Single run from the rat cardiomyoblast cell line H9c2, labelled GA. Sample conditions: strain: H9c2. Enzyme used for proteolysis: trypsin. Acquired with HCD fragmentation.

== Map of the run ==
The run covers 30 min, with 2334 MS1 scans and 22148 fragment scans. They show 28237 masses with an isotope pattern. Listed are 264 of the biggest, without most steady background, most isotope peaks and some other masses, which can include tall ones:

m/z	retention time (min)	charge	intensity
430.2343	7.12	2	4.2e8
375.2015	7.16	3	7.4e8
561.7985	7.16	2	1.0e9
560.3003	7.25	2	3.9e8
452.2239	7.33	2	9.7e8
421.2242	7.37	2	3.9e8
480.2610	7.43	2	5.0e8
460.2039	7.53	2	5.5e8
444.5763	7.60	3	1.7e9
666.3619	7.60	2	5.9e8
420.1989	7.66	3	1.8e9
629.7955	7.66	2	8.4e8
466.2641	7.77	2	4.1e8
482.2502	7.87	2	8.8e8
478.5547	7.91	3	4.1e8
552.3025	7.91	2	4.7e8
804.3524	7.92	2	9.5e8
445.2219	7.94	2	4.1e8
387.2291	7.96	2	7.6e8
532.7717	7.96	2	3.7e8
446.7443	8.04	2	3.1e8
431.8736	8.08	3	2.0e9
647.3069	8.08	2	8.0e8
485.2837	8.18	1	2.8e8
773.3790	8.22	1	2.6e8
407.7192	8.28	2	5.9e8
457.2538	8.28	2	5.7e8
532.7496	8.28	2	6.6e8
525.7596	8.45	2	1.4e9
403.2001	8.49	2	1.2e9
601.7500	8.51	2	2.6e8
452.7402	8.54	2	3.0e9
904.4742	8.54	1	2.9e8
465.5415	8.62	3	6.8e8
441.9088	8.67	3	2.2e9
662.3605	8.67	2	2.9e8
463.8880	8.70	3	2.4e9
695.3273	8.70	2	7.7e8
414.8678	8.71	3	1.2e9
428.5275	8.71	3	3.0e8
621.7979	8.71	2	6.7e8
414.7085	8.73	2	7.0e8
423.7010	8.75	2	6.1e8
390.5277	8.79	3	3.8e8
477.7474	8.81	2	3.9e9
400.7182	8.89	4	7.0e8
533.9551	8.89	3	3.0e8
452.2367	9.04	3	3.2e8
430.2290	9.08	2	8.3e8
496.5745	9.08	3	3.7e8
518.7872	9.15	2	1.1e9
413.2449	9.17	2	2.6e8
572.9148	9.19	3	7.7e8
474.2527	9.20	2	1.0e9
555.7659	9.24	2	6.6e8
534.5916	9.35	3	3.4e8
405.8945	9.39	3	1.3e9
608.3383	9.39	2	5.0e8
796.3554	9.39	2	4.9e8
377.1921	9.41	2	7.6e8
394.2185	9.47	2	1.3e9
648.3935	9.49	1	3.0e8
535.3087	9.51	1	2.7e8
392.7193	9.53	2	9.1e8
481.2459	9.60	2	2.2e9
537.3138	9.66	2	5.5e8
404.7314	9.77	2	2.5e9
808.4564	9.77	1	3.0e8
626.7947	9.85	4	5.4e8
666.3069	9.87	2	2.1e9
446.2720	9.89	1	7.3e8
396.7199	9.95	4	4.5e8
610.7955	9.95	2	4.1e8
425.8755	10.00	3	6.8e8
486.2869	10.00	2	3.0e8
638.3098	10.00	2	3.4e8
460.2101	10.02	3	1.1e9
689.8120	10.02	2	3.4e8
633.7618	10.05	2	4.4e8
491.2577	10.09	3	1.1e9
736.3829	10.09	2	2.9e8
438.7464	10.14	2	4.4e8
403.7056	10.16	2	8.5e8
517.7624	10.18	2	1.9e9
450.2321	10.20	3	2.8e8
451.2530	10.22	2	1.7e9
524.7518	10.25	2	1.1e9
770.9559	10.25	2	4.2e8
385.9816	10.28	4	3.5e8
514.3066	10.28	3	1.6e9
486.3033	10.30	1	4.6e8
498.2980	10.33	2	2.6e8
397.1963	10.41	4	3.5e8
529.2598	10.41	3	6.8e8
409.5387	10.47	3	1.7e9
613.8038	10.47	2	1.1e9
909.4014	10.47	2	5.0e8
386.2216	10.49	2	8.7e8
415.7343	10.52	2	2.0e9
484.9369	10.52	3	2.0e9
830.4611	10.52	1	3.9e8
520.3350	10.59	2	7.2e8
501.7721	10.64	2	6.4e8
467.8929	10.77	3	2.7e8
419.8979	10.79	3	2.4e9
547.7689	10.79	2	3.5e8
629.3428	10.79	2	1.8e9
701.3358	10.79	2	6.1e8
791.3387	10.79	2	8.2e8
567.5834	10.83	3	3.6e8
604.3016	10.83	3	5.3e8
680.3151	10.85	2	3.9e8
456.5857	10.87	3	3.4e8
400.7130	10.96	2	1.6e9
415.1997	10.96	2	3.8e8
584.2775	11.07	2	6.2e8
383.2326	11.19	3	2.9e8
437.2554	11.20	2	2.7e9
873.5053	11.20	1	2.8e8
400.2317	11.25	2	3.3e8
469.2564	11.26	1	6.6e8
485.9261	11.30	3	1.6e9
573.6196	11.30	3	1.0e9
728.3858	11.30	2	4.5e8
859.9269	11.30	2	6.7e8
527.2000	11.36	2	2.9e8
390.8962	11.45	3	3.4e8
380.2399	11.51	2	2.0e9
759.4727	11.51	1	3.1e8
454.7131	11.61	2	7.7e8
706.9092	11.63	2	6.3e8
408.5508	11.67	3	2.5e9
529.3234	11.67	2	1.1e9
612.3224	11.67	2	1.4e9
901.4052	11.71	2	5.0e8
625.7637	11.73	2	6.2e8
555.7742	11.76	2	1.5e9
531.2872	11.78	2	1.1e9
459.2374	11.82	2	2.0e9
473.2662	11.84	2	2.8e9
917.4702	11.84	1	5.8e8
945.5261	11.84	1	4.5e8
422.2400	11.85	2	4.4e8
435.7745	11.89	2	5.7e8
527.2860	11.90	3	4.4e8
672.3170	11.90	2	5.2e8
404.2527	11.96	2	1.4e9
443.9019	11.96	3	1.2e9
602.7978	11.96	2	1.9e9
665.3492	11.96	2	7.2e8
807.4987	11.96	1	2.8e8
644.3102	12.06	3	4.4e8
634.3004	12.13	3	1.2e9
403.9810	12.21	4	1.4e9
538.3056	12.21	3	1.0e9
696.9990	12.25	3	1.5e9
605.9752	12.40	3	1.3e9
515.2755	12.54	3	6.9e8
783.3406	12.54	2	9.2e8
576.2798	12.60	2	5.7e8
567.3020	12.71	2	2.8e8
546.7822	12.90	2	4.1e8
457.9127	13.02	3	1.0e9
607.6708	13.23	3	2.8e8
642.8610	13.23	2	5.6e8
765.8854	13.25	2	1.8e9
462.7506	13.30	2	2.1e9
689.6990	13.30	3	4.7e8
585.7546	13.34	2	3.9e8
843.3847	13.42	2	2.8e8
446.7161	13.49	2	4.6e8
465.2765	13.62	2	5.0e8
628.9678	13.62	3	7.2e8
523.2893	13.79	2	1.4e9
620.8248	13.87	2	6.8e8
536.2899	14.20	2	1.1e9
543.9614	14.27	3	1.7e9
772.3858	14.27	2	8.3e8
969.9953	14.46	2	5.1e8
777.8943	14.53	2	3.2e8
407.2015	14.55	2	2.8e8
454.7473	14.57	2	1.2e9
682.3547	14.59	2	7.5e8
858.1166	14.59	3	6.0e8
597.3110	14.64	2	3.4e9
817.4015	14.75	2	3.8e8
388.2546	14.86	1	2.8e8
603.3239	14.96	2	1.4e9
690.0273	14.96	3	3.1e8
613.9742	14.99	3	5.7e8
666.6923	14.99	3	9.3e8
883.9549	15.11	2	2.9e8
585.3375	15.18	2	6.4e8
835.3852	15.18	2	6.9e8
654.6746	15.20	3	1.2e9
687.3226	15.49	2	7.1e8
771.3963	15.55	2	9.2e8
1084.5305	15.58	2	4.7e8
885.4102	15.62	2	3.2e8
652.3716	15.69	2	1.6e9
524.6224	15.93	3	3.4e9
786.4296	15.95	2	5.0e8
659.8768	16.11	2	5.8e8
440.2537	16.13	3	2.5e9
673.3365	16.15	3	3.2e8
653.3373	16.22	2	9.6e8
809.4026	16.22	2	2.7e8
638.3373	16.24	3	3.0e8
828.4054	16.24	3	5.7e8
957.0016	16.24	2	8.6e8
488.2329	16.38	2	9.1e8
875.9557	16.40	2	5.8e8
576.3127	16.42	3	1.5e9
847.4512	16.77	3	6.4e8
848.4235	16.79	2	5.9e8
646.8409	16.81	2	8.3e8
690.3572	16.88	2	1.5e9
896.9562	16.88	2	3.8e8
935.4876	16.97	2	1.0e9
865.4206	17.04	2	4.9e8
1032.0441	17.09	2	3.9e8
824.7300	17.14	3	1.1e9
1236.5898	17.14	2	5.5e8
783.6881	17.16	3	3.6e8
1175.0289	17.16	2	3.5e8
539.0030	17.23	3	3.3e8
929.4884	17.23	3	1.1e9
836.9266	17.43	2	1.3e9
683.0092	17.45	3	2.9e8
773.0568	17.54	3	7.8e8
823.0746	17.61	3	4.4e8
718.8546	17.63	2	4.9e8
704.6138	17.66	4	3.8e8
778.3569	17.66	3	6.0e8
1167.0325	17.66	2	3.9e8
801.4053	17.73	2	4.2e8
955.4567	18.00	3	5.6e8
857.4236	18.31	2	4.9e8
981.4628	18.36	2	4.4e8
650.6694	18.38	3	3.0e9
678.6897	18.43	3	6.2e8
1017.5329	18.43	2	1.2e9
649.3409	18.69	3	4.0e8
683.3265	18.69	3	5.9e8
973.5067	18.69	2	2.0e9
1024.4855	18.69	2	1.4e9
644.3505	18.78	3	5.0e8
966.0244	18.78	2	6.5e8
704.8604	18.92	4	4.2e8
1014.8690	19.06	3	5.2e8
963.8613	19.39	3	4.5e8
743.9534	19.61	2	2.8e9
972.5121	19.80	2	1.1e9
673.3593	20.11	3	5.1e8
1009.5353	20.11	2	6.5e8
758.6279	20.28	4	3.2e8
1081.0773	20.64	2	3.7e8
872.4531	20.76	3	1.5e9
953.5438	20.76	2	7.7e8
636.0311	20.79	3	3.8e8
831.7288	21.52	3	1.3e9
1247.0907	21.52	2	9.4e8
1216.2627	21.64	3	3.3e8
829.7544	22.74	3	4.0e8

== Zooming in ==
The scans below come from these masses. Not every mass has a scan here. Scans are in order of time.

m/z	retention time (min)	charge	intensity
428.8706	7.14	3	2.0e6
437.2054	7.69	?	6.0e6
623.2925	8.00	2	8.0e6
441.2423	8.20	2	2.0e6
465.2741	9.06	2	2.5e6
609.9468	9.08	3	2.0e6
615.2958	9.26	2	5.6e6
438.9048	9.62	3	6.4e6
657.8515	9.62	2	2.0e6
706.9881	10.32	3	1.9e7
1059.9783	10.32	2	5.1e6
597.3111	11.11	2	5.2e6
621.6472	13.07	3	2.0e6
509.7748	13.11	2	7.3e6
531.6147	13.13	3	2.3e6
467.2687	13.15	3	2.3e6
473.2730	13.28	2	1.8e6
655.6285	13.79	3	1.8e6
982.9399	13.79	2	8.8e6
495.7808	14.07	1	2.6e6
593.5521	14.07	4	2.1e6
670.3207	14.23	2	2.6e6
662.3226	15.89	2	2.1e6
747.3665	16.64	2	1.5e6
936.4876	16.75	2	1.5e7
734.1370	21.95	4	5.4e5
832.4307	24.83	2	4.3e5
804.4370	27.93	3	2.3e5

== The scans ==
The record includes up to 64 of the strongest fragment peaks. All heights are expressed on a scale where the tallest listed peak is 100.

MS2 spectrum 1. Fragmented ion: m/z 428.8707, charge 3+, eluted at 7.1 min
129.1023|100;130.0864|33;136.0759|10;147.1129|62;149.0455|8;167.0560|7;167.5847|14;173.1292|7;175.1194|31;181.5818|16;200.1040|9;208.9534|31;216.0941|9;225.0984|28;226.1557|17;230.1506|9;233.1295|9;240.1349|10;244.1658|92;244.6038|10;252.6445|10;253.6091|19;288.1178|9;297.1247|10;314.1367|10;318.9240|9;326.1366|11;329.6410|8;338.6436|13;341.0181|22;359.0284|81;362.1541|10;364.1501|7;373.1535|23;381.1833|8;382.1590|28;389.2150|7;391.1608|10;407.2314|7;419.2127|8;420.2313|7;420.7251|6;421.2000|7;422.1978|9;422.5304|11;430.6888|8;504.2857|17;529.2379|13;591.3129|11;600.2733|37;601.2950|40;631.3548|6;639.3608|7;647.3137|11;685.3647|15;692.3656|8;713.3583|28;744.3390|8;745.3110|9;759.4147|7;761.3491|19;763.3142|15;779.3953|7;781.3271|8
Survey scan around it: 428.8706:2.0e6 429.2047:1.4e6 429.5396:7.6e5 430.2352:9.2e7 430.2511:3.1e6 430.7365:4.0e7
Fragment assignments: {"129.1023": "y1-H2O", "130.0864": "y1-NH3", "136.0759": "immonium Y", "147.1129": "y1", "181.5818": "b3++", "216.0941": "b4-H2O++", "225.0984": "b2", "226.1557": "y2-H2O", "244.1658": "y2", "244.6038": "b5-H2O++", "252.6445": "y4++", "253.6091": "b5++", "288.1178": "b6-H2O++", "297.1247": "b6++", "338.6436": "b7-H2O++", "362.1541": "b3", "382.1590": "b8-H2O++", "391.1608": "b8++", "407.2314": "y3", "430.6888": "b9-H2O++", "504.2857": "y4", "591.3129": "y5", "692.3656": "y6", "763.3142": "b8-H2O", "779.3953": "y7", "781.3271": "b8"}
Best hit: HSHSGSTSPYPK (99%)

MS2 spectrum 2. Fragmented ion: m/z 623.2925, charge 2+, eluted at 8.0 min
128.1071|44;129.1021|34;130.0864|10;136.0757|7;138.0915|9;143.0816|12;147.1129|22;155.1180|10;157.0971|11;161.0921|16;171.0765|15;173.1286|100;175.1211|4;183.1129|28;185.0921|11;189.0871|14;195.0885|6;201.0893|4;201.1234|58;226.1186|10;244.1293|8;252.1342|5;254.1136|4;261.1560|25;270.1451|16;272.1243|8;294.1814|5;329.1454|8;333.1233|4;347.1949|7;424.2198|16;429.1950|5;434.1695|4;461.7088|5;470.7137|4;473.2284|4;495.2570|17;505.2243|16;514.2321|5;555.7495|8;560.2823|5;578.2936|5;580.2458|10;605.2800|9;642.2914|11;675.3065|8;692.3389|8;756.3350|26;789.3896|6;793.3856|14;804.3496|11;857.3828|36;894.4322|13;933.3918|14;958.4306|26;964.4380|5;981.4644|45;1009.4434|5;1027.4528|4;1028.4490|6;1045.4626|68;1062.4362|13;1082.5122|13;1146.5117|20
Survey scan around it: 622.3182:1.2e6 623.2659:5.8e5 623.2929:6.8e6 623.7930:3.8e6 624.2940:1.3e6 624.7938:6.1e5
Fragment assignments: {"129.1021": "y1-H2O", "130.0864": "y1-NH3", "136.0757": "immonium Y", "147.1129": "y1", "161.0921": "internal-TS-CO", "171.0765": "internal-TS-H2O", "173.1286": "a2", "183.1129": "b2-H2O", "189.0871": "internal-TS", "201.1234": "b2", "244.1293": "y2-NH3", "261.1560": "y2", "270.1451": "b3-H2O", "333.1233": "internal-NM[+15.9949]A", "424.2198": "y3", "429.1950": "y7++", "434.1695": "internal-TNM[+15.9949]A", "470.7137": "y8-H2O++", "495.2570": "y4", "514.2321": "y9-H2O++", "578.2936": "y5-CH4SO", "642.2914": "y5", "692.3389": "y6-CH4SO", "756.3350": "y6", "793.3856": "y7-CH4SO", "804.3496": "b8-H2O", "857.3828": "y7", "894.4322": "y8-CH4SO", "958.4306": "y8", "981.4644": "y9-CH4SO", "1027.4528": "y9-H2O", "1028.4490": "y9-H2O 13C", "1045.4626": "y9", "1082.5122": "y10-CH4SO", "1146.5117": "y10"}
Best hit: VTSTTNM[+15.9949]AYNK (99%)
Looks chimeric with: SPEEEDQEAGR (2+), giving y1 175.1211, b2 185.0921, y5 560.2823, y6 675.3065, y8 933.3918, y9 1062.4362

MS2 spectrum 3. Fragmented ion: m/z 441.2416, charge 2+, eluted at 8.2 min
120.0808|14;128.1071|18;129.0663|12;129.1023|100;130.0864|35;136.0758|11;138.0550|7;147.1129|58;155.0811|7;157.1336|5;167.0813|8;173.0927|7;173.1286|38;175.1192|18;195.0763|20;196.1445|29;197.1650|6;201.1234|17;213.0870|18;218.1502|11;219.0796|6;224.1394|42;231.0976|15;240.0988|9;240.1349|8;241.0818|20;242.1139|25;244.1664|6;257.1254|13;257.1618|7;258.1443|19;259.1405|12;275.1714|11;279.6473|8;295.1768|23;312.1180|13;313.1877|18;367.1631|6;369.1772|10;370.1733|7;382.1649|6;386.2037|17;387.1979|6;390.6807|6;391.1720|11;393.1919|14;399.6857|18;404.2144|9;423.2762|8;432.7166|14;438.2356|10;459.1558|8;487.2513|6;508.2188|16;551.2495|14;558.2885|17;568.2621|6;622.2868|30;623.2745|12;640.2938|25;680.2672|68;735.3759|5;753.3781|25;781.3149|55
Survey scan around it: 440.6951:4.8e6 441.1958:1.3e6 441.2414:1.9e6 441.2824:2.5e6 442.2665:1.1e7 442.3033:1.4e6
Fragment assignments: {"120.0808": "immonium F", "129.1023": "y1-H2O", "130.0864": "y1-NH3", "147.1129": "y1", "438.2356": "y4", "622.2868": "y6-H2O", "640.2938": "y6", "753.3781": "y7"}
Best hit: KLSDGSFK (99%)
Looks chimeric with: VTGDDSMR (2+), giving y1 175.1192, b2 201.1234, b3 258.1443, y3 393.1919, y4 508.2188, y6 680.2672, y7 781.3149

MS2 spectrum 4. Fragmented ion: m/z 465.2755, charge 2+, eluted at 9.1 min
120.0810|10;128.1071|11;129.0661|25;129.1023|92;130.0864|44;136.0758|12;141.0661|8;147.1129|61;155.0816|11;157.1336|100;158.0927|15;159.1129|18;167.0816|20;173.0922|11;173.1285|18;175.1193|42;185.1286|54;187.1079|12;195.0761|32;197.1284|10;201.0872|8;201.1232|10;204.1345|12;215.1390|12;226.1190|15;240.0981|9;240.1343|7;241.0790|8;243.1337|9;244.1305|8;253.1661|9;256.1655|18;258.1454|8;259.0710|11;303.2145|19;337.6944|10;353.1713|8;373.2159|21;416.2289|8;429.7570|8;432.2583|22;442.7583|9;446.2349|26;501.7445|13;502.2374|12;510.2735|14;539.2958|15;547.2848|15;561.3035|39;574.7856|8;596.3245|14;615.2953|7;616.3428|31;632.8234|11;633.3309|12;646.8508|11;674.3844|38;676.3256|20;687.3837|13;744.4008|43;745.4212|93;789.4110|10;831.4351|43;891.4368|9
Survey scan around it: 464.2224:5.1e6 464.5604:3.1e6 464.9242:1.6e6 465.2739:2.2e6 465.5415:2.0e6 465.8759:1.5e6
Fragment assignments: {"158.0927": "y1-NH3", "175.1193": "y1", "256.1655": "b3", "303.2145": "y2", "337.6944": "y5++", "429.7570": "y7++", "432.2583": "y3", "561.3035": "y4", "674.3844": "y5"}
Best hit: AAILEEKR (90%)

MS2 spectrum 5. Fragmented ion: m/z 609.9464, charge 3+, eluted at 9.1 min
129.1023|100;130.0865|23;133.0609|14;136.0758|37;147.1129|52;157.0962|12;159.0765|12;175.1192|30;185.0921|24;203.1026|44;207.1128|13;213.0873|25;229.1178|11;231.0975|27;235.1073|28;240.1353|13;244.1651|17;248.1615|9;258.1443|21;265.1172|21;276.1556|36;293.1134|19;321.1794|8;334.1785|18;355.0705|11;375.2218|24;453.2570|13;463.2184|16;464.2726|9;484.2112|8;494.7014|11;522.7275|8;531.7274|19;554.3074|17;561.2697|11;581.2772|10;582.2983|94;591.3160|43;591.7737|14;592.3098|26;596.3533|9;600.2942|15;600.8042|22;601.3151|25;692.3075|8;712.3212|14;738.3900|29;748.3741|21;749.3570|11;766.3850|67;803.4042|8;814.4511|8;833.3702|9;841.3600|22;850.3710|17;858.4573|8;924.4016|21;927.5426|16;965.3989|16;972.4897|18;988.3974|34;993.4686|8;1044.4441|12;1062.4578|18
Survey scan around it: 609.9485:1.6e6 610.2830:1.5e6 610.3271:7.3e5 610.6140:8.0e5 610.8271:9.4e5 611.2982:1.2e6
Fragment assignments: {"133.0609": "y1", "136.0758": "immonium Y", "453.2570": "b5", "522.7275": "y10-H2O++", "531.7274": "y10++", "554.3074": "a6", "582.2983": "b6", "692.3075": "y6", "738.3900": "a8", "748.3741": "b8-H2O", "749.3570": "b8-NH3", "766.3850": "b8", "850.3710": "y8", "965.3989": "y9", "1044.4441": "y10-H2O", "1062.4578": "y10"}
Best hit: RPGAAEPSPDGTTGHTYN (90%)

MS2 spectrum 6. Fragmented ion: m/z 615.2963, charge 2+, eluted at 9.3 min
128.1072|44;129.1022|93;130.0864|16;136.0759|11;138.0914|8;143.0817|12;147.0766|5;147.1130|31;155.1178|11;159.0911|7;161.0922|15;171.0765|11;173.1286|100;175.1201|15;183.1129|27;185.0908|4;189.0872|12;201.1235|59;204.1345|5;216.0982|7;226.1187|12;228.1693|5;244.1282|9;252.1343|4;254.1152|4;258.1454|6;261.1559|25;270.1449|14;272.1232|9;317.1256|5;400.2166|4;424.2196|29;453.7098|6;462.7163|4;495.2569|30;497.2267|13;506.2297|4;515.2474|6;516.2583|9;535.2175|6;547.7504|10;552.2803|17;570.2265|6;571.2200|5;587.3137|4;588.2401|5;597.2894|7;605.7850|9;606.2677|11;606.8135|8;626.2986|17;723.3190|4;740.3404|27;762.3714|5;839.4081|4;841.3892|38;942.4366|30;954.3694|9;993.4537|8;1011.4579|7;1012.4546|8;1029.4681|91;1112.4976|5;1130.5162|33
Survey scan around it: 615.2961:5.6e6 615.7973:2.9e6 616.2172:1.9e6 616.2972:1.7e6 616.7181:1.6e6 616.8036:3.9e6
Relative to scan 2, this peptide measures about 15.99 Da lighter. Shared peaks include scan 2's b2, y1, y2, y3 and y4. Shifted by that mass: scan 2's y5 to 626.2986, y6 to 740.3404, y7 to 841.3892, y8 to 942.4366, y9 to 1029.4681.
Fragment assignments: {"129.1022": "y1-H2O", "130.0864": "y1-NH3", "136.0759": "immonium Y", "147.1130": "y1", "161.0922": "internal-TS-CO", "171.0765": "internal-TS-H2O", "173.1286": "a2", "183.1129": "b2-H2O", "189.0872": "internal-TS", "201.1235": "b2", "216.0982": "internal-TN", "244.1282": "y2-NH3", "261.1559": "y2", "270.1449": "b3-H2O", "317.1256": "internal-NMA", "424.2196": "y3", "462.7163": "y8-H2O++", "495.2569": "y4", "506.2297": "y9-H2O++", "626.2986": "y5", "723.3190": "y6-NH3", "740.3404": "y6", "841.3892": "y7", "942.4366": "y8", "1011.4579": "y9-H2O", "1012.4546": "y9-H2O 13C", "1029.4681": "y9", "1112.4976": "y10-H2O", "1130.5162": "y10"}
Best hit: VTSTTNMAYNK (99%)

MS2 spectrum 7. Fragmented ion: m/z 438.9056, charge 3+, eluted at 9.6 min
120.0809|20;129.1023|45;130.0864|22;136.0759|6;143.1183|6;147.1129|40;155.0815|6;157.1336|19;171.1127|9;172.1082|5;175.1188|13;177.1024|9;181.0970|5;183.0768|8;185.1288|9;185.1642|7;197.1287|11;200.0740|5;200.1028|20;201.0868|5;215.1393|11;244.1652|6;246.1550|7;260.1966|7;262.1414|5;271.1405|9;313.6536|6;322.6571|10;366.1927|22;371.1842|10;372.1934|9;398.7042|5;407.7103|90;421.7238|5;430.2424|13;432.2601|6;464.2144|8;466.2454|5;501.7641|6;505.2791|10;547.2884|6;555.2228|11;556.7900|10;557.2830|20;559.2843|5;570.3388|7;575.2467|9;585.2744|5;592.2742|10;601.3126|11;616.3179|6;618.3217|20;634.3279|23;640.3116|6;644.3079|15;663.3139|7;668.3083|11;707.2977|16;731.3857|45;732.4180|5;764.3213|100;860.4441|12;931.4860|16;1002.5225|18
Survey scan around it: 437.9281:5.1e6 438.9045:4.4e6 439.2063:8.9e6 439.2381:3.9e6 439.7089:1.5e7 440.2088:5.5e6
Fragment assignments: {"129.1023": "y1-H2O", "130.0864": "y1-NH3", "147.1129": "y1", "157.1336": "a2", "185.1288": "b2", "271.1405": "internal-AQA", "421.7238": "y7-H2O++", "432.2601": "y3", "466.2454": "y8++", "501.7641": "y9++", "547.2884": "y4", "556.7900": "y10-H2O++", "557.2830": "y10-NH3++", "601.3126": "y11++", "618.3217": "y5", "860.4441": "y7", "931.4860": "y8", "1002.5225": "y9"}
Best hit: IAQAAELADREK (99%)

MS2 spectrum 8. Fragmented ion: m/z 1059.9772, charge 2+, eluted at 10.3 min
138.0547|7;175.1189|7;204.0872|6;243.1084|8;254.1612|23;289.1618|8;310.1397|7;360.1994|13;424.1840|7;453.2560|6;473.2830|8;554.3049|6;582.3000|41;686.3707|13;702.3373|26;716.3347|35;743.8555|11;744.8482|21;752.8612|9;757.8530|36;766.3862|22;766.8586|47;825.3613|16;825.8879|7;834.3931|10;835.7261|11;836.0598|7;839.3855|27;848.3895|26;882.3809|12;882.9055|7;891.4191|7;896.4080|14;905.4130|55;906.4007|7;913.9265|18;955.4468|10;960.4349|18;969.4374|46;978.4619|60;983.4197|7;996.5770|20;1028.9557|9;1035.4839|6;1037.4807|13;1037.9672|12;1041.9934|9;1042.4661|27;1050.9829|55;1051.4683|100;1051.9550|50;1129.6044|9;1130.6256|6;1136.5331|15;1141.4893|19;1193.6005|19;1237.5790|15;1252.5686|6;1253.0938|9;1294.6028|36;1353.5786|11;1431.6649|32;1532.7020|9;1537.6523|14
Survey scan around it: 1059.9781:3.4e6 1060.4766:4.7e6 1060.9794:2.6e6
Relative to scan 5, this peptide measures about 291.12 Da heavier. Recurring here: scan 5's b5, b6 and b8. Shifted by that mass: that scan's y1 to 424.1840 (y3 here), y6 to 983.4197 (y8 here), y8 to 1141.4893 (y10 here), y10 to 1353.5786 (y12 here).
Fragment assignments: {"243.1084": "internal-NQ", "254.1612": "b2", "310.1397": "y2", "424.1840": "y3", "453.2560": "b5", "554.3049": "a6", "582.3000": "b6", "716.3347": "b15++", "757.8530": "b16-H2O++", "766.3862": "b8", "766.8586": "b16++", "825.3613": "y6", "839.3855": "b17-H2O++", "848.3895": "b17++", "882.3809": "y7", "896.4080": "b18-H2O++", "905.4130": "b18++", "969.4374": "b19++", "978.4619": "b10", "983.4197": "y8", "1035.4839": "b11", "1050.9829": "p-H2O++", "1051.4683": "p-NH3++", "1136.5331": "b12", "1141.4893": "y10", "1237.5790": "b13", "1294.6028": "b14", "1353.5786": "y12", "1431.6649": "b15", "1532.7020": "b16", "1537.6523": "y14"}
Best hit: RPGAAEPSPDGTTGHTYNQY (99%)

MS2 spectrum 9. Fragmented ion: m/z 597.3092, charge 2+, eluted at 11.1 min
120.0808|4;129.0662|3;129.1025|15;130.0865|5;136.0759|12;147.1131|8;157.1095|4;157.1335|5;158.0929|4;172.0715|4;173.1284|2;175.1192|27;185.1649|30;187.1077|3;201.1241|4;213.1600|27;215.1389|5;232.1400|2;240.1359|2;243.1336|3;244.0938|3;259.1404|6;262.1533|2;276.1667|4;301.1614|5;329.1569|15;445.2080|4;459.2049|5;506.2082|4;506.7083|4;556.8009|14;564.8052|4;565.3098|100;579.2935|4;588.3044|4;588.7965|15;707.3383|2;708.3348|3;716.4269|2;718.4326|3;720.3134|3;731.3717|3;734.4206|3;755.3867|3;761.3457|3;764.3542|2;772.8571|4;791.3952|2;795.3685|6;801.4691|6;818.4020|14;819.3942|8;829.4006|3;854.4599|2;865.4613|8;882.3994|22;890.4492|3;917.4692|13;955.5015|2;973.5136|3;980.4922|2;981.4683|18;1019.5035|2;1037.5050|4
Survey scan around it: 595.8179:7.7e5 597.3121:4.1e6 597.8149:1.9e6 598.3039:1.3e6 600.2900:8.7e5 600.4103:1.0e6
Fragment assignments: {"157.1095": "y1-H2O", "158.0929": "y1-NH3", "175.1192": "y1", "185.1649": "a2", "213.1600": "b2", "262.1533": "y2", "579.2935": "y5", "588.3044": "p-H2O++", "588.7965": "p-NH3++", "708.3348": "y6", "731.3717": "y7-CH4SO", "791.3952": "a8", "795.3685": "y7", "818.4020": "y8-CH4SO", "819.3942": "b8", "882.3994": "y8", "917.4692": "y9-CH4SO", "981.4683": "y9", "1019.5035": "b10"}
Best hit: VLVSSEM[+15.9949]GISR (90%)

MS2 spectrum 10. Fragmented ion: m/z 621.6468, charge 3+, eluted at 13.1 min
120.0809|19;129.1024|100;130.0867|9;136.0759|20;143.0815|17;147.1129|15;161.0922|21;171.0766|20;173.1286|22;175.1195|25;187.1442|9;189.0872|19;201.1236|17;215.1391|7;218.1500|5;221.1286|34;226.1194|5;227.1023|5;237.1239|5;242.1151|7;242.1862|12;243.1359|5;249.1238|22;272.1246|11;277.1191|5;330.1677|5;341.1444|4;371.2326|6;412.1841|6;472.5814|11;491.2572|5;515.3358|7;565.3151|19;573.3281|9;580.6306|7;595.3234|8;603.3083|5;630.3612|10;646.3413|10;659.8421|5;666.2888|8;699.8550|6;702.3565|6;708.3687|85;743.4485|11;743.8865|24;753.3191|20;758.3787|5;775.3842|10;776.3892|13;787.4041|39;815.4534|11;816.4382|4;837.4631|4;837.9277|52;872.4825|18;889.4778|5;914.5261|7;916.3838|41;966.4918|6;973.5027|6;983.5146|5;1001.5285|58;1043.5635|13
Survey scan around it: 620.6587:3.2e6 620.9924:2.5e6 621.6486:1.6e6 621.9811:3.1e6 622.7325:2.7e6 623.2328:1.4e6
Fragment assignments: {"136.0759": "immonium Y", "161.0922": "a2", "171.0766": "b2-H2O", "175.1195": "y1", "189.0872": "b2", "272.1246": "b3-H2O", "573.3281": "y4-H2O", "595.3234": "y9++", "659.8421": "y10++", "699.8550": "y11-NH3++", "708.3687": "y11++", "743.8865": "y12++", "787.4041": "y13++", "837.9277": "y14++", "914.5261": "y7-NH3", "1043.5635": "y8-NH3"}
Best hit: STTSAPEEEILNRYPR (90%)

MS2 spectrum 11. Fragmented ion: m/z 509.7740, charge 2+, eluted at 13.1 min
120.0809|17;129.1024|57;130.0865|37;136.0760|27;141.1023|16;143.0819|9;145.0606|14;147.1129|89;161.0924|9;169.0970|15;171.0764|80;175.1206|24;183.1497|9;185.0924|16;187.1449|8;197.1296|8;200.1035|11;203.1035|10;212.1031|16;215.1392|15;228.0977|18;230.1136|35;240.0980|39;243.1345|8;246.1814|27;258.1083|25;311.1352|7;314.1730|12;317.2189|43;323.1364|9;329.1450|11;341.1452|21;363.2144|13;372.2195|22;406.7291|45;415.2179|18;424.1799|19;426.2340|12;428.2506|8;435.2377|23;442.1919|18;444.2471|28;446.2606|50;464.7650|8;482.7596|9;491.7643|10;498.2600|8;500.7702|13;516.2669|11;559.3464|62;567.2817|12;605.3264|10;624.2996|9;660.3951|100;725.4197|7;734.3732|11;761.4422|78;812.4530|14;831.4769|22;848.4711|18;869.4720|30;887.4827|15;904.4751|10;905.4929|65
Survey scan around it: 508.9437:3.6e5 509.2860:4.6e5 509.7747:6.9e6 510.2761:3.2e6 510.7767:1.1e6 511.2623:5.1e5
Fragment assignments: {"129.1024": "y1-H2O", "130.0865": "y1-NH3", "143.0819": "a2", "145.0606": "internal-GS", "147.1129": "y1", "171.0764": "b2", "185.0924": "internal-TT-H2O", "187.1449": "internal-TI-CO", "197.1296": "internal-TI-H2O", "203.1035": "internal-TT", "215.1392": "internal-TI", "230.1136": "a3", "240.0980": "b3-H2O", "243.1345": "internal-IE", "246.1814": "y2", "258.1083": "b3", "314.1730": "internal-IEA", "317.2189": "y3", "341.1452": "b4-H2O", "372.2195": "y7-H2O++", "415.2179": "internal-TIEA", "428.2506": "y4-H2O", "442.1919": "b5-H2O", "444.2471": "y9-H2O++", "446.2606": "y4", "500.7702": "p-H2O++", "559.3464": "y5", "660.3951": "y6", "761.4422": "y7", "848.4711": "y8", "887.4827": "y9-H2O", "905.4929": "y9"}
Best hit: [+42.0106]-AGSTTIEAVK (99%)

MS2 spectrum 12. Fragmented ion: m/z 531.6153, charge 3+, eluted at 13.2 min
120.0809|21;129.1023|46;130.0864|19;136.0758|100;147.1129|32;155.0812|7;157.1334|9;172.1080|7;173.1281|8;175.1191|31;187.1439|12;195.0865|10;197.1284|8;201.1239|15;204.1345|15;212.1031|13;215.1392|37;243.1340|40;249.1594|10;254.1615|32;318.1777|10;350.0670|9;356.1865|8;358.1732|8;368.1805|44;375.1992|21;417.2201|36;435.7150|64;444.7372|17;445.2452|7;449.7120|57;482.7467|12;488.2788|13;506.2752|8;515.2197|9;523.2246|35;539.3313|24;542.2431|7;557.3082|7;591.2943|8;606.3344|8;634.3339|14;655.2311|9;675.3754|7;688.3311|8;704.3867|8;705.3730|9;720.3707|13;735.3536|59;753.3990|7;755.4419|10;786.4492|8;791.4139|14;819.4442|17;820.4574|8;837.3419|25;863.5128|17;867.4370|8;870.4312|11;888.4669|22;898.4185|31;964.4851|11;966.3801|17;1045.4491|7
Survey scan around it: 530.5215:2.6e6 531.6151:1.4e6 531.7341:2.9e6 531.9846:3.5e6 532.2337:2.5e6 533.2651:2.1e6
Fragment assignments: {"129.1023": "y1-H2O", "130.0864": "y1-NH3", "147.1129": "y1", "195.0865": "b2", "444.7372": "y8++", "506.2752": "b5", "591.2943": "y5", "606.3344": "a6", "634.3339": "b6", "688.3311": "b7-NH3", "704.3867": "y6", "705.3730": "b7", "791.4139": "y7", "888.4669": "y8"}
Best hit: GHPTLQAPSLEDVTK (90%)

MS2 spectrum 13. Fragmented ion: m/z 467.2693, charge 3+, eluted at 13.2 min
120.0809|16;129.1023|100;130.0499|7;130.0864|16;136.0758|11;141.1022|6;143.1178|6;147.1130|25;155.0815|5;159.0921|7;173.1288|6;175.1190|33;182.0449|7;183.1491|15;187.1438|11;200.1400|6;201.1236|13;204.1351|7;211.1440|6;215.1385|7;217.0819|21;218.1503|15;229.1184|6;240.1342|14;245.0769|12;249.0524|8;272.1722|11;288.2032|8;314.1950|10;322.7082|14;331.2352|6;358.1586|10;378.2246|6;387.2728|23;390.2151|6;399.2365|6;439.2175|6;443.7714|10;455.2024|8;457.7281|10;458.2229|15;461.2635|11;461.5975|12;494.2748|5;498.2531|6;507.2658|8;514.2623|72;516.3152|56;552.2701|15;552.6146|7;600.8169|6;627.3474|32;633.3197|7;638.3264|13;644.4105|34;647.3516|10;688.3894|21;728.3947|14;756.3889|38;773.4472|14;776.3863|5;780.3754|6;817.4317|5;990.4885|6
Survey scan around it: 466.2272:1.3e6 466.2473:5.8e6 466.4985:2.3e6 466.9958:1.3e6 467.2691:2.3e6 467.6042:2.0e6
Fragment assignments: {"175.1190": "y1", "201.1236": "internal-DL-CO", "217.0819": "internal-ED-CO", "229.1184": "internal-DL", "245.0769": "internal-ED", "288.2032": "y2", "314.1950": "y5-NH3++", "322.7082": "y5++", "358.1586": "internal-IED", "378.2246": "y6-H2O++", "387.2728": "y3", "399.2365": "b3", "443.7714": "y7++", "461.2635": "p-H2O+++", "461.5975": "p-NH3+++", "507.2658": "b8++", "514.2623": "b4", "516.3152": "y4", "627.3474": "b5", "644.4105": "y5", "728.3947": "a6", "756.3889": "b6", "773.4472": "y6"}
Best hit: RIEDLEKEVLR (99%)

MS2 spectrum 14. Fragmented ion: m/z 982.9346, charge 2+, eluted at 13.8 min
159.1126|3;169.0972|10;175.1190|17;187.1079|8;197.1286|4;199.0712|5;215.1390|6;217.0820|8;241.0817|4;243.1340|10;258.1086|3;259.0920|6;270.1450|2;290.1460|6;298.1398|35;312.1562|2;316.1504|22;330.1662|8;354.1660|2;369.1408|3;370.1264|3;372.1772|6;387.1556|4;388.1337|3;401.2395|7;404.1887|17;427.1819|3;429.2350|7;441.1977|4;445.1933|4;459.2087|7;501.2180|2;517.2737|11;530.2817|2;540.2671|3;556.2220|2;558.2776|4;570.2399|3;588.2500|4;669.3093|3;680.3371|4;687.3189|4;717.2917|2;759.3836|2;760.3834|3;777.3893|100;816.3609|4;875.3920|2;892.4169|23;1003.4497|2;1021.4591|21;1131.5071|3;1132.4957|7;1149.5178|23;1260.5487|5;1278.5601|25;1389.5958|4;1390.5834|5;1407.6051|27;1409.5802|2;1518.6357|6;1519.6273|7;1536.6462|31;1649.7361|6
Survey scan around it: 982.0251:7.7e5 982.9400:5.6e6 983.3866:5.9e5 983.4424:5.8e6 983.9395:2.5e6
Fragment assignments: {"159.1126": "a2", "169.0972": "b2-H2O", "175.1190": "y1", "187.1079": "b2", "199.0712": "internal-SE-H2O", "215.1390": "internal-EI-CO", "217.0820": "internal-SE", "241.0817": "internal-EE-H2O", "243.1340": "internal-EI", "258.1086": "internal-EQ", "259.0920": "internal-EE", "290.1460": "y2", "298.1398": "b3-H2O", "312.1562": "internal-SEI-H2O", "316.1504": "b3", "330.1662": "internal-SEI", "354.1660": "internal-EIE-H2O", "370.1264": "internal-EEE-H2O", "372.1772": "internal-EIE", "388.1337": "internal-EEE", "401.2395": "a4", "404.1887": "y3", "429.2350": "b4", "459.2087": "internal-SEIE", "501.2180": "internal-EIEE", "517.2737": "y4", "530.2817": "a5", "540.2671": "b5-H2O", "558.2776": "b5", "669.3093": "b6-H2O", "680.3371": "y5", "687.3189": "b6", "759.3836": "y6-H2O", "777.3893": "y6", "816.3609": "b7", "875.3920": "y7-NH3", "892.4169": "y7", "1003.4497": "y8-H2O", "1021.4591": "y8", "1131.5071": "y9-H2O", "1132.4957": "y9-NH3", "1149.5178": "y9", "1260.5487": "y10-H2O", "1278.5601": "y10", "1389.5958": "y11-H2O", "1390.5834": "y11-NH3", "1407.6051": "y11", "1518.6357": "y12-H2O", "1519.6273": "y12-NH3", "1536.6462": "y12", "1649.7361": "y13"}
Best hit: VSEIEEEQEDPYLNDR (99%)

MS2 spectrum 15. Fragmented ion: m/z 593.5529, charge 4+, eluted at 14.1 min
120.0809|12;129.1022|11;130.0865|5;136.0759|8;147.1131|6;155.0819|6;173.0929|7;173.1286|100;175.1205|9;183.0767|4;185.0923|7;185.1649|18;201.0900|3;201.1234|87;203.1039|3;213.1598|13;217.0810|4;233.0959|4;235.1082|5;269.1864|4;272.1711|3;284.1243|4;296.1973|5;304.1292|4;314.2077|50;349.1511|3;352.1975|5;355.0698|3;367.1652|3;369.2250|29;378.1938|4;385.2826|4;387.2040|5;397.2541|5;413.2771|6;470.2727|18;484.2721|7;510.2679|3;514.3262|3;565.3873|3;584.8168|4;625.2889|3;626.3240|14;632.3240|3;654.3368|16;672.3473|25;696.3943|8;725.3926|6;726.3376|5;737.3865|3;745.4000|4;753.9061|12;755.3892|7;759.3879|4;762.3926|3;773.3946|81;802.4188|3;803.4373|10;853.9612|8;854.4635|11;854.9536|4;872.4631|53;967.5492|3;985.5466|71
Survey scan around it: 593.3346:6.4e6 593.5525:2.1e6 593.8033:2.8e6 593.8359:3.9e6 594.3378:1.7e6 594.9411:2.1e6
Fragment assignments: {"120.0809": "immonium F", "129.1022": "y1-H2O", "130.0865": "y1-NH3", "147.1131": "y1", "173.0929": "a2", "183.0767": "b2-H2O", "201.0900": "b2", "284.1243": "b3-H2O", "397.2541": "y3", "626.3240": "y6", "696.3943": "y13++", "725.3926": "y7", "745.4000": "y14-NH3++", "753.9061": "y14++", "803.4373": "y15++", "853.9612": "y16++", "854.4635": "y16++ 13C"}
Best hit: EATTDFTVDARPLTQVGGDHIK (90%)

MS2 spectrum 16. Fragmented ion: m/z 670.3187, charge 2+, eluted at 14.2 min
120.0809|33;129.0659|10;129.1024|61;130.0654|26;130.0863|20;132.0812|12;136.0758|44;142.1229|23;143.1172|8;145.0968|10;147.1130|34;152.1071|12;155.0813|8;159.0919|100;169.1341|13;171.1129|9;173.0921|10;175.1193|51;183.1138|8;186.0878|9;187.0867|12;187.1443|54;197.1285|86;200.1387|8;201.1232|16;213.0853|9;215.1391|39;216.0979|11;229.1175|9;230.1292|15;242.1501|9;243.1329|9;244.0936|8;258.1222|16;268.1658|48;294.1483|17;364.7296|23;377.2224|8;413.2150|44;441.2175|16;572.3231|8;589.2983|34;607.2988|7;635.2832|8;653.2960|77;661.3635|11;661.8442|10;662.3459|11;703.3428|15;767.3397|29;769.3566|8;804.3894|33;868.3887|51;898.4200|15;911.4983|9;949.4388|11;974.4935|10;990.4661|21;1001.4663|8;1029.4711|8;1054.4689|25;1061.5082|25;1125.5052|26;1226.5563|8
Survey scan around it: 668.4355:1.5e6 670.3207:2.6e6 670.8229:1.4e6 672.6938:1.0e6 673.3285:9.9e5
Fragment assignments: {"120.0809": "immonium F", "129.1024": "y1-H2O", "130.0863": "y1-NH3", "145.0968": "internal-TA-CO", "147.1130": "y1", "155.0813": "internal-TA-H2O", "159.0919": "immonium W", "173.0921": "internal-TA", "187.1443": "a2", "197.1285": "b2-H2O", "213.0853": "internal-PD", "215.1391": "b2", "216.0979": "internal-TN", "230.1292": "internal-AW-CO", "258.1222": "internal-AW", "268.1658": "b3-H2O", "294.1483": "y2", "441.2175": "y3", "589.2983": "y5-CH4SO", "635.2832": "y5-H2O", "653.2960": "y5", "703.3428": "y6-CH4SO", "767.3397": "y6", "804.3894": "y7-CH4SO", "868.3887": "y7", "990.4661": "y8-CH4SO", "1029.4711": "b9-NH3", "1054.4689": "y8", "1061.5082": "y9-CH4SO", "1125.5052": "y9", "1226.5563": "y10"}
Best hit: LTAWTNPDFM[+15.9949]K (99%)

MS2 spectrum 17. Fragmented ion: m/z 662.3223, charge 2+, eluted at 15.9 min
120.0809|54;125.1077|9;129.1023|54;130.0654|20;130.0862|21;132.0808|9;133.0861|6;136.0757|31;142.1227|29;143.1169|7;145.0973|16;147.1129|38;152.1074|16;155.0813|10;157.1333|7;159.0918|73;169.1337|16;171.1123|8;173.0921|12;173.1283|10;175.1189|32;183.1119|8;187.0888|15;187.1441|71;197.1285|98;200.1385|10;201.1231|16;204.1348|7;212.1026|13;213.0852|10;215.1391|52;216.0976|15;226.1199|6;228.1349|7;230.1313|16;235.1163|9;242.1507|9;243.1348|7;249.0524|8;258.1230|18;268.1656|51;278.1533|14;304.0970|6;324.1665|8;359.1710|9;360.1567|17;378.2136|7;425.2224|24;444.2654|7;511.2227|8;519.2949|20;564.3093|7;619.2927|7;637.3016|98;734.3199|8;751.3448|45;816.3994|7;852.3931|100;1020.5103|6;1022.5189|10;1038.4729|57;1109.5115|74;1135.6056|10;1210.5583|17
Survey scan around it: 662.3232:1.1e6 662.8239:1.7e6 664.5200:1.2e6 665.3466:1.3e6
Compared with scan 16, the neutral mass is about 15.99 Da lighter. Recurring here: scan 16's b2 and y1. Shifted by that mass: scan 16's y2 to 278.1533, y3 to 425.2224, y5 to 637.3016, y6 to 751.3448, y7 to 852.3931.
Fragment assignments: {"120.0809": "immonium F", "129.1023": "y1-H2O", "130.0862": "y1-NH3", "145.0973": "internal-TA-CO", "147.1129": "y1", "155.0813": "internal-TA-H2O", "159.0918": "immonium W", "173.0921": "internal-TA", "187.1441": "a2", "197.1285": "b2-H2O", "212.1026": "internal-NP", "213.0852": "internal-PD", "215.1391": "b2", "216.0976": "internal-TN", "230.1313": "internal-AW-CO", "258.1230": "internal-AW", "268.1656": "b3-H2O", "278.1533": "y2", "359.1710": "internal-TAW", "360.1567": "internal-PDF", "425.2224": "y3", "511.2227": "y8-NH3++", "619.2927": "y5-H2O", "637.3016": "y5", "734.3199": "y6-NH3", "751.3448": "y6", "852.3931": "y7", "1038.4729": "y8", "1109.5115": "y9", "1210.5583": "y10"}
Best hit: LTAWTNPDFMK (99%)

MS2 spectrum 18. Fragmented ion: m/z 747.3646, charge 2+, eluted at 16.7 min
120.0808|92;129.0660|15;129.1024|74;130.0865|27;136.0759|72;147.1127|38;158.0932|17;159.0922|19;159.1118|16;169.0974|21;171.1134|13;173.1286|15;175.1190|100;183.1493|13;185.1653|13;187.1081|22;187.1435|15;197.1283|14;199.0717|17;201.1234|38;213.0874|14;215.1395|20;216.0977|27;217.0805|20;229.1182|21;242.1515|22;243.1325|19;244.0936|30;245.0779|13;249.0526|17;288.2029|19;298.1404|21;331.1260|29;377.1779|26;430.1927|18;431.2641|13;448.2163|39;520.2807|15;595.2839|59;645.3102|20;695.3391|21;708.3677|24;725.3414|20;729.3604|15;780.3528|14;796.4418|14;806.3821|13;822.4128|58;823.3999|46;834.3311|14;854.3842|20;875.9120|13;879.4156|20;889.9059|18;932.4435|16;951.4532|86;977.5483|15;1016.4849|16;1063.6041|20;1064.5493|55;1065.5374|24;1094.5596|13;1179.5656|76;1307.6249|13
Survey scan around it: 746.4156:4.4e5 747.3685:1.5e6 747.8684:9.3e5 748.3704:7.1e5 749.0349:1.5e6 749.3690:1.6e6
Fragment assignments: {"120.0808": "immonium F", "158.0932": "y1-NH3", "159.1118": "a2", "169.0974": "b2-H2O", "175.1190": "y1", "187.1081": "b2", "201.1234": "internal-DL-CO", "215.1395": "internal-LE-CO", "216.0977": "internal-SQ", "229.1182": "internal-DL", "243.1325": "internal-LE", "244.0936": "internal-QD", "298.1404": "b3-NH3", "331.1260": "internal-SQD", "377.1779": "y3", "430.1927": "b4", "448.2163": "y4", "595.2839": "y5", "645.3102": "y11-H2O++", "708.3677": "y6", "822.4128": "y7", "951.4532": "y8", "1179.5656": "y10", "1307.6249": "y11"}
Best hit: VSQDLENLFASDR (99%)

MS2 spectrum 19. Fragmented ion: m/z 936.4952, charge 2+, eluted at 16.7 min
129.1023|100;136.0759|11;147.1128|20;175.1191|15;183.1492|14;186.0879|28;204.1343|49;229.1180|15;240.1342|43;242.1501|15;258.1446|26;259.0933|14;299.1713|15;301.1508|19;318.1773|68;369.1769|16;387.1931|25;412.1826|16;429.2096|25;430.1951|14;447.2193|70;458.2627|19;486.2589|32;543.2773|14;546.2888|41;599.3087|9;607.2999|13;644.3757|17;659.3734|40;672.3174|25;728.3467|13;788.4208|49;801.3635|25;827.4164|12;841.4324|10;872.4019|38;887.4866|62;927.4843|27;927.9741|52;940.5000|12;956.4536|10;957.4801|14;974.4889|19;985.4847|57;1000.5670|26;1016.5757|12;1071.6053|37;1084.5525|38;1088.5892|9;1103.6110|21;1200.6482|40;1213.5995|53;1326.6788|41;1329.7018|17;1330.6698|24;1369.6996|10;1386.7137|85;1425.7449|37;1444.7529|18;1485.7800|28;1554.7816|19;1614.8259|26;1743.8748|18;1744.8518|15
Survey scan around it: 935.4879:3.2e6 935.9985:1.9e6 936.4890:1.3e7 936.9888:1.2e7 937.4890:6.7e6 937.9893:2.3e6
Fragment assignments: {"129.1023": "y1-H2O", "147.1128": "y1", "204.1343": "y2", "229.1180": "internal-EV", "240.1342": "b2-H2O", "258.1446": "b2", "259.0933": "internal-EE", "301.1508": "y3-NH3", "318.1773": "y3", "369.1769": "b3-H2O", "429.2096": "y4-H2O", "430.1951": "y4-NH3", "447.2193": "y4", "458.2627": "a4", "486.2589": "b4", "543.2773": "b5", "546.2888": "y5", "607.2999": "b11++", "659.3734": "y6", "672.3174": "b6", "788.4208": "y7", "801.3635": "b7", "872.4019": "b8", "887.4866": "y8", "927.4843": "p-H2O++", "927.9741": "p-NH3++", "985.4847": "b9", "1000.5670": "y9", "1071.6053": "y10", "1084.5525": "b10", "1200.6482": "y11", "1213.5995": "b11", "1326.6788": "b12", "1329.7018": "y12", "1386.7137": "y13", "1425.7449": "b13", "1485.7800": "y14", "1554.7816": "b14", "1614.8259": "y15", "1743.8748": "y16"}
Best hit: KEEVGEEAIVELVENGK (90%)

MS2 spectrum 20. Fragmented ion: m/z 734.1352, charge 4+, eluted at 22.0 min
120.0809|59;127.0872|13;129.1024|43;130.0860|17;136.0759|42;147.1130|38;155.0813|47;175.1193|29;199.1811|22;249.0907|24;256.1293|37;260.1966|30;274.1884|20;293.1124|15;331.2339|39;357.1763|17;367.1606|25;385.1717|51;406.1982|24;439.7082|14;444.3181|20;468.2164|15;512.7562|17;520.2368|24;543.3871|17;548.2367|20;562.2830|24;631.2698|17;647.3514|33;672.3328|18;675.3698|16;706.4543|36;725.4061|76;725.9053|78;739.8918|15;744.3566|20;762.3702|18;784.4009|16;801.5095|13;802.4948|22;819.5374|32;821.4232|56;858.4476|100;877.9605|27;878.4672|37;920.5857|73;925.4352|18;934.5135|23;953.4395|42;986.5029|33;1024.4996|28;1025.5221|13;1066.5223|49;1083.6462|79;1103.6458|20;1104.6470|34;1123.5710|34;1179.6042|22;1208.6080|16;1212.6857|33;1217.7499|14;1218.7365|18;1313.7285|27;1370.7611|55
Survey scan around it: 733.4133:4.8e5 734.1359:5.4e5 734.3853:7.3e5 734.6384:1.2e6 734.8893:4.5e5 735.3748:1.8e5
Fragment assignments: {"120.0809": "immonium F", "136.0759": "immonium Y", "175.1193": "y1", "274.1884": "y2", "406.1982": "internal-IYE", "439.7082": "b7-H2O++", "468.2164": "b8-H2O++", "520.2368": "b4", "562.2830": "y9++", "647.3514": "y5", "675.3698": "y11++", "739.8918": "y12++", "821.4232": "y13++", "858.4476": "y7", "877.9605": "y14++", "878.4672": "y14++ 13C", "934.5135": "y15++", "953.4395": "b8", "986.5029": "y8", "1066.5223": "b9", "1123.5710": "y9", "1179.6042": "b10"}
Best hit: KFDEFQTGILIYELLHQPNPFEVR (99%)

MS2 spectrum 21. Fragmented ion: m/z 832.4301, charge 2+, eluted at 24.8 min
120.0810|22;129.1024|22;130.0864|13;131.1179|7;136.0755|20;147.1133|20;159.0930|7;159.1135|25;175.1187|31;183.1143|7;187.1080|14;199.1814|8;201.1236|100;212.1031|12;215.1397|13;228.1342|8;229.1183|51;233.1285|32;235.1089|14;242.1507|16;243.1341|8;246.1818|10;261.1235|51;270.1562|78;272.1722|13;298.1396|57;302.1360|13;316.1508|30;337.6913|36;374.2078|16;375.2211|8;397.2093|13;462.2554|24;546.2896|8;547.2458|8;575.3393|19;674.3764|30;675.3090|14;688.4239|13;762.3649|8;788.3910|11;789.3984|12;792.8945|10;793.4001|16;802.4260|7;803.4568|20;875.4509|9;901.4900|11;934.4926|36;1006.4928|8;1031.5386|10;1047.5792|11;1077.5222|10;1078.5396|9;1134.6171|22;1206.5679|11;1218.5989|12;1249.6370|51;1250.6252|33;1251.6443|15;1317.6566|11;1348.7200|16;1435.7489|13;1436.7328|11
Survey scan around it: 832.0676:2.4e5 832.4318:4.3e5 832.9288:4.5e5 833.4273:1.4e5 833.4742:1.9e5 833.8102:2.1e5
Fragment assignments: {"129.1024": "y1-H2O", "130.0864": "y1-NH3", "147.1133": "y1", "159.1135": "internal-SV-CO", "187.1080": "internal-SV", "201.1236": "a2", "229.1183": "b2", "246.1818": "y2", "298.1396": "b3-H2O", "302.1360": "internal-SVD", "316.1508": "b3", "375.2211": "y3", "397.2093": "b4-H2O", "462.2554": "y4", "575.3393": "y5", "688.4239": "y6", "803.4568": "y7", "934.4926": "y8", "1047.5792": "y9", "1134.6171": "y10", "1249.6370": "y11", "1348.7200": "y12", "1435.7489": "y13"}
Best hit: DLSVDSLMDILSEVK (99%)

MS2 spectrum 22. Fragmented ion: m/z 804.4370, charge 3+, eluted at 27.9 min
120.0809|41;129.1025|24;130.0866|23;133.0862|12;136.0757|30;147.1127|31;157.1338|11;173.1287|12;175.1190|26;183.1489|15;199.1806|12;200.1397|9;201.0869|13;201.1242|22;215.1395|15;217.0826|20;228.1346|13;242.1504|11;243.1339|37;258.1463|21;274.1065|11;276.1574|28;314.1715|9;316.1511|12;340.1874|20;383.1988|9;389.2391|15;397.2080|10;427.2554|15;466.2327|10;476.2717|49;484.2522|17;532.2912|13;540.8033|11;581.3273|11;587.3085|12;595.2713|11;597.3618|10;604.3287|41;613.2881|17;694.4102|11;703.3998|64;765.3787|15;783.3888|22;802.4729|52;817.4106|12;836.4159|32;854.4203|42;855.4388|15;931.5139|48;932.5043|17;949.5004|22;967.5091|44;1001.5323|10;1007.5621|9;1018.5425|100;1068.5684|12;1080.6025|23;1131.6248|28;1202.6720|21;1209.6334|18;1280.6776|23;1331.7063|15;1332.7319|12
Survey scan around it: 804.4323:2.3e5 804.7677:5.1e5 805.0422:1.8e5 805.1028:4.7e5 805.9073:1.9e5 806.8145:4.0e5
Fragment assignments: {"129.1025": "y1-H2O", "130.0866": "y1-NH3", "147.1127": "y1", "173.1287": "internal-LS-CO", "200.1397": "internal-VQ-CO", "201.0869": "internal-EA", "201.1242": "internal-LS", "215.1395": "internal-LE-CO", "217.0826": "internal-SE", "228.1346": "internal-VQ", "242.1504": "internal-GLA", "243.1339": "internal-LE", "258.1463": "y2-H2O", "274.1065": "b3", "276.1574": "y2", "314.1715": "internal-LEA", "316.1511": "internal-SEV", "340.1874": "internal-PLE", "389.2391": "y3", "397.2080": "internal-PLEG", "427.2554": "internal-ALLE", "466.2327": "b5-H2O", "476.2717": "y4", "581.3273": "internal-PLEGLA", "587.3085": "y5-NH3", "595.2713": "b6-H2O", "604.3287": "y5", "613.2881": "b6", "703.3998": "y6", "765.3787": "b8-H2O", "783.3888": "b8", "802.4729": "y7", "836.4159": "b9-H2O", "854.4203": "b9", "931.5139": "y8", "949.5004": "b10-H2O", "967.5091": "b10", "1001.5323": "y9-NH3", "1018.5425": "y9", "1080.6025": "b11", "1131.6248": "y10", "1202.6720": "y11", "1209.6334": "b12", "1280.6776": "b13", "1331.7063": "y12"}
Best hit: EGSPLEGLALLEALSEVVQSIEK (99%)

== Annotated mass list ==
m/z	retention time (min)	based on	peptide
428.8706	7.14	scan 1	HSHSGSTSPYPK
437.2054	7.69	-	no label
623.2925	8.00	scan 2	VTSTTNM[+15.9949]AYNK
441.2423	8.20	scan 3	KLSDGSFK
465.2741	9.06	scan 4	AAILEEKR
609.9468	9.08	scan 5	RPGAAEPSPDGTTGHTYN
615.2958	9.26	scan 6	VTSTTNMAYNK
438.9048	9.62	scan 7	IAQAAELADREK
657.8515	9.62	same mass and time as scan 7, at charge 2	IAQAAELADREK
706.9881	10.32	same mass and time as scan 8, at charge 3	RPGAAEPSPDGTTGHTYNQY
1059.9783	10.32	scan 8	RPGAAEPSPDGTTGHTYNQY
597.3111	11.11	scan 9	VLVSSEM[+15.9949]GISR
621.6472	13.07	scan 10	STTSAPEEEILNRYPR
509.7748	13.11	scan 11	[+42.0106]-AGSTTIEAVK
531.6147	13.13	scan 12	GHPTLQAPSLEDVTK
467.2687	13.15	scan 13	RIEDLEKEVLR
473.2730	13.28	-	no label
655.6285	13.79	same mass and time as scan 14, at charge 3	VSEIEEEQEDPYLNDR
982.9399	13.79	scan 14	VSEIEEEQEDPYLNDR
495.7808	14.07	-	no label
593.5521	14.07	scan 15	EATTDFTVDARPLTQVGGDHIK
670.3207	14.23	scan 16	LTAWTNPDFM[+15.9949]K
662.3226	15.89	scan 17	LTAWTNPDFMK
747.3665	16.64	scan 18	VSQDLENLFASDR
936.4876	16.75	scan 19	KEEVGEEAIVELVENGK
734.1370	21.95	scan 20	KFDEFQTGILIYELLHQPNPFEVR
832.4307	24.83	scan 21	DLSVDSLMDILSEVK
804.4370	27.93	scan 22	EGSPLEGLALLEALSEVVQSIEK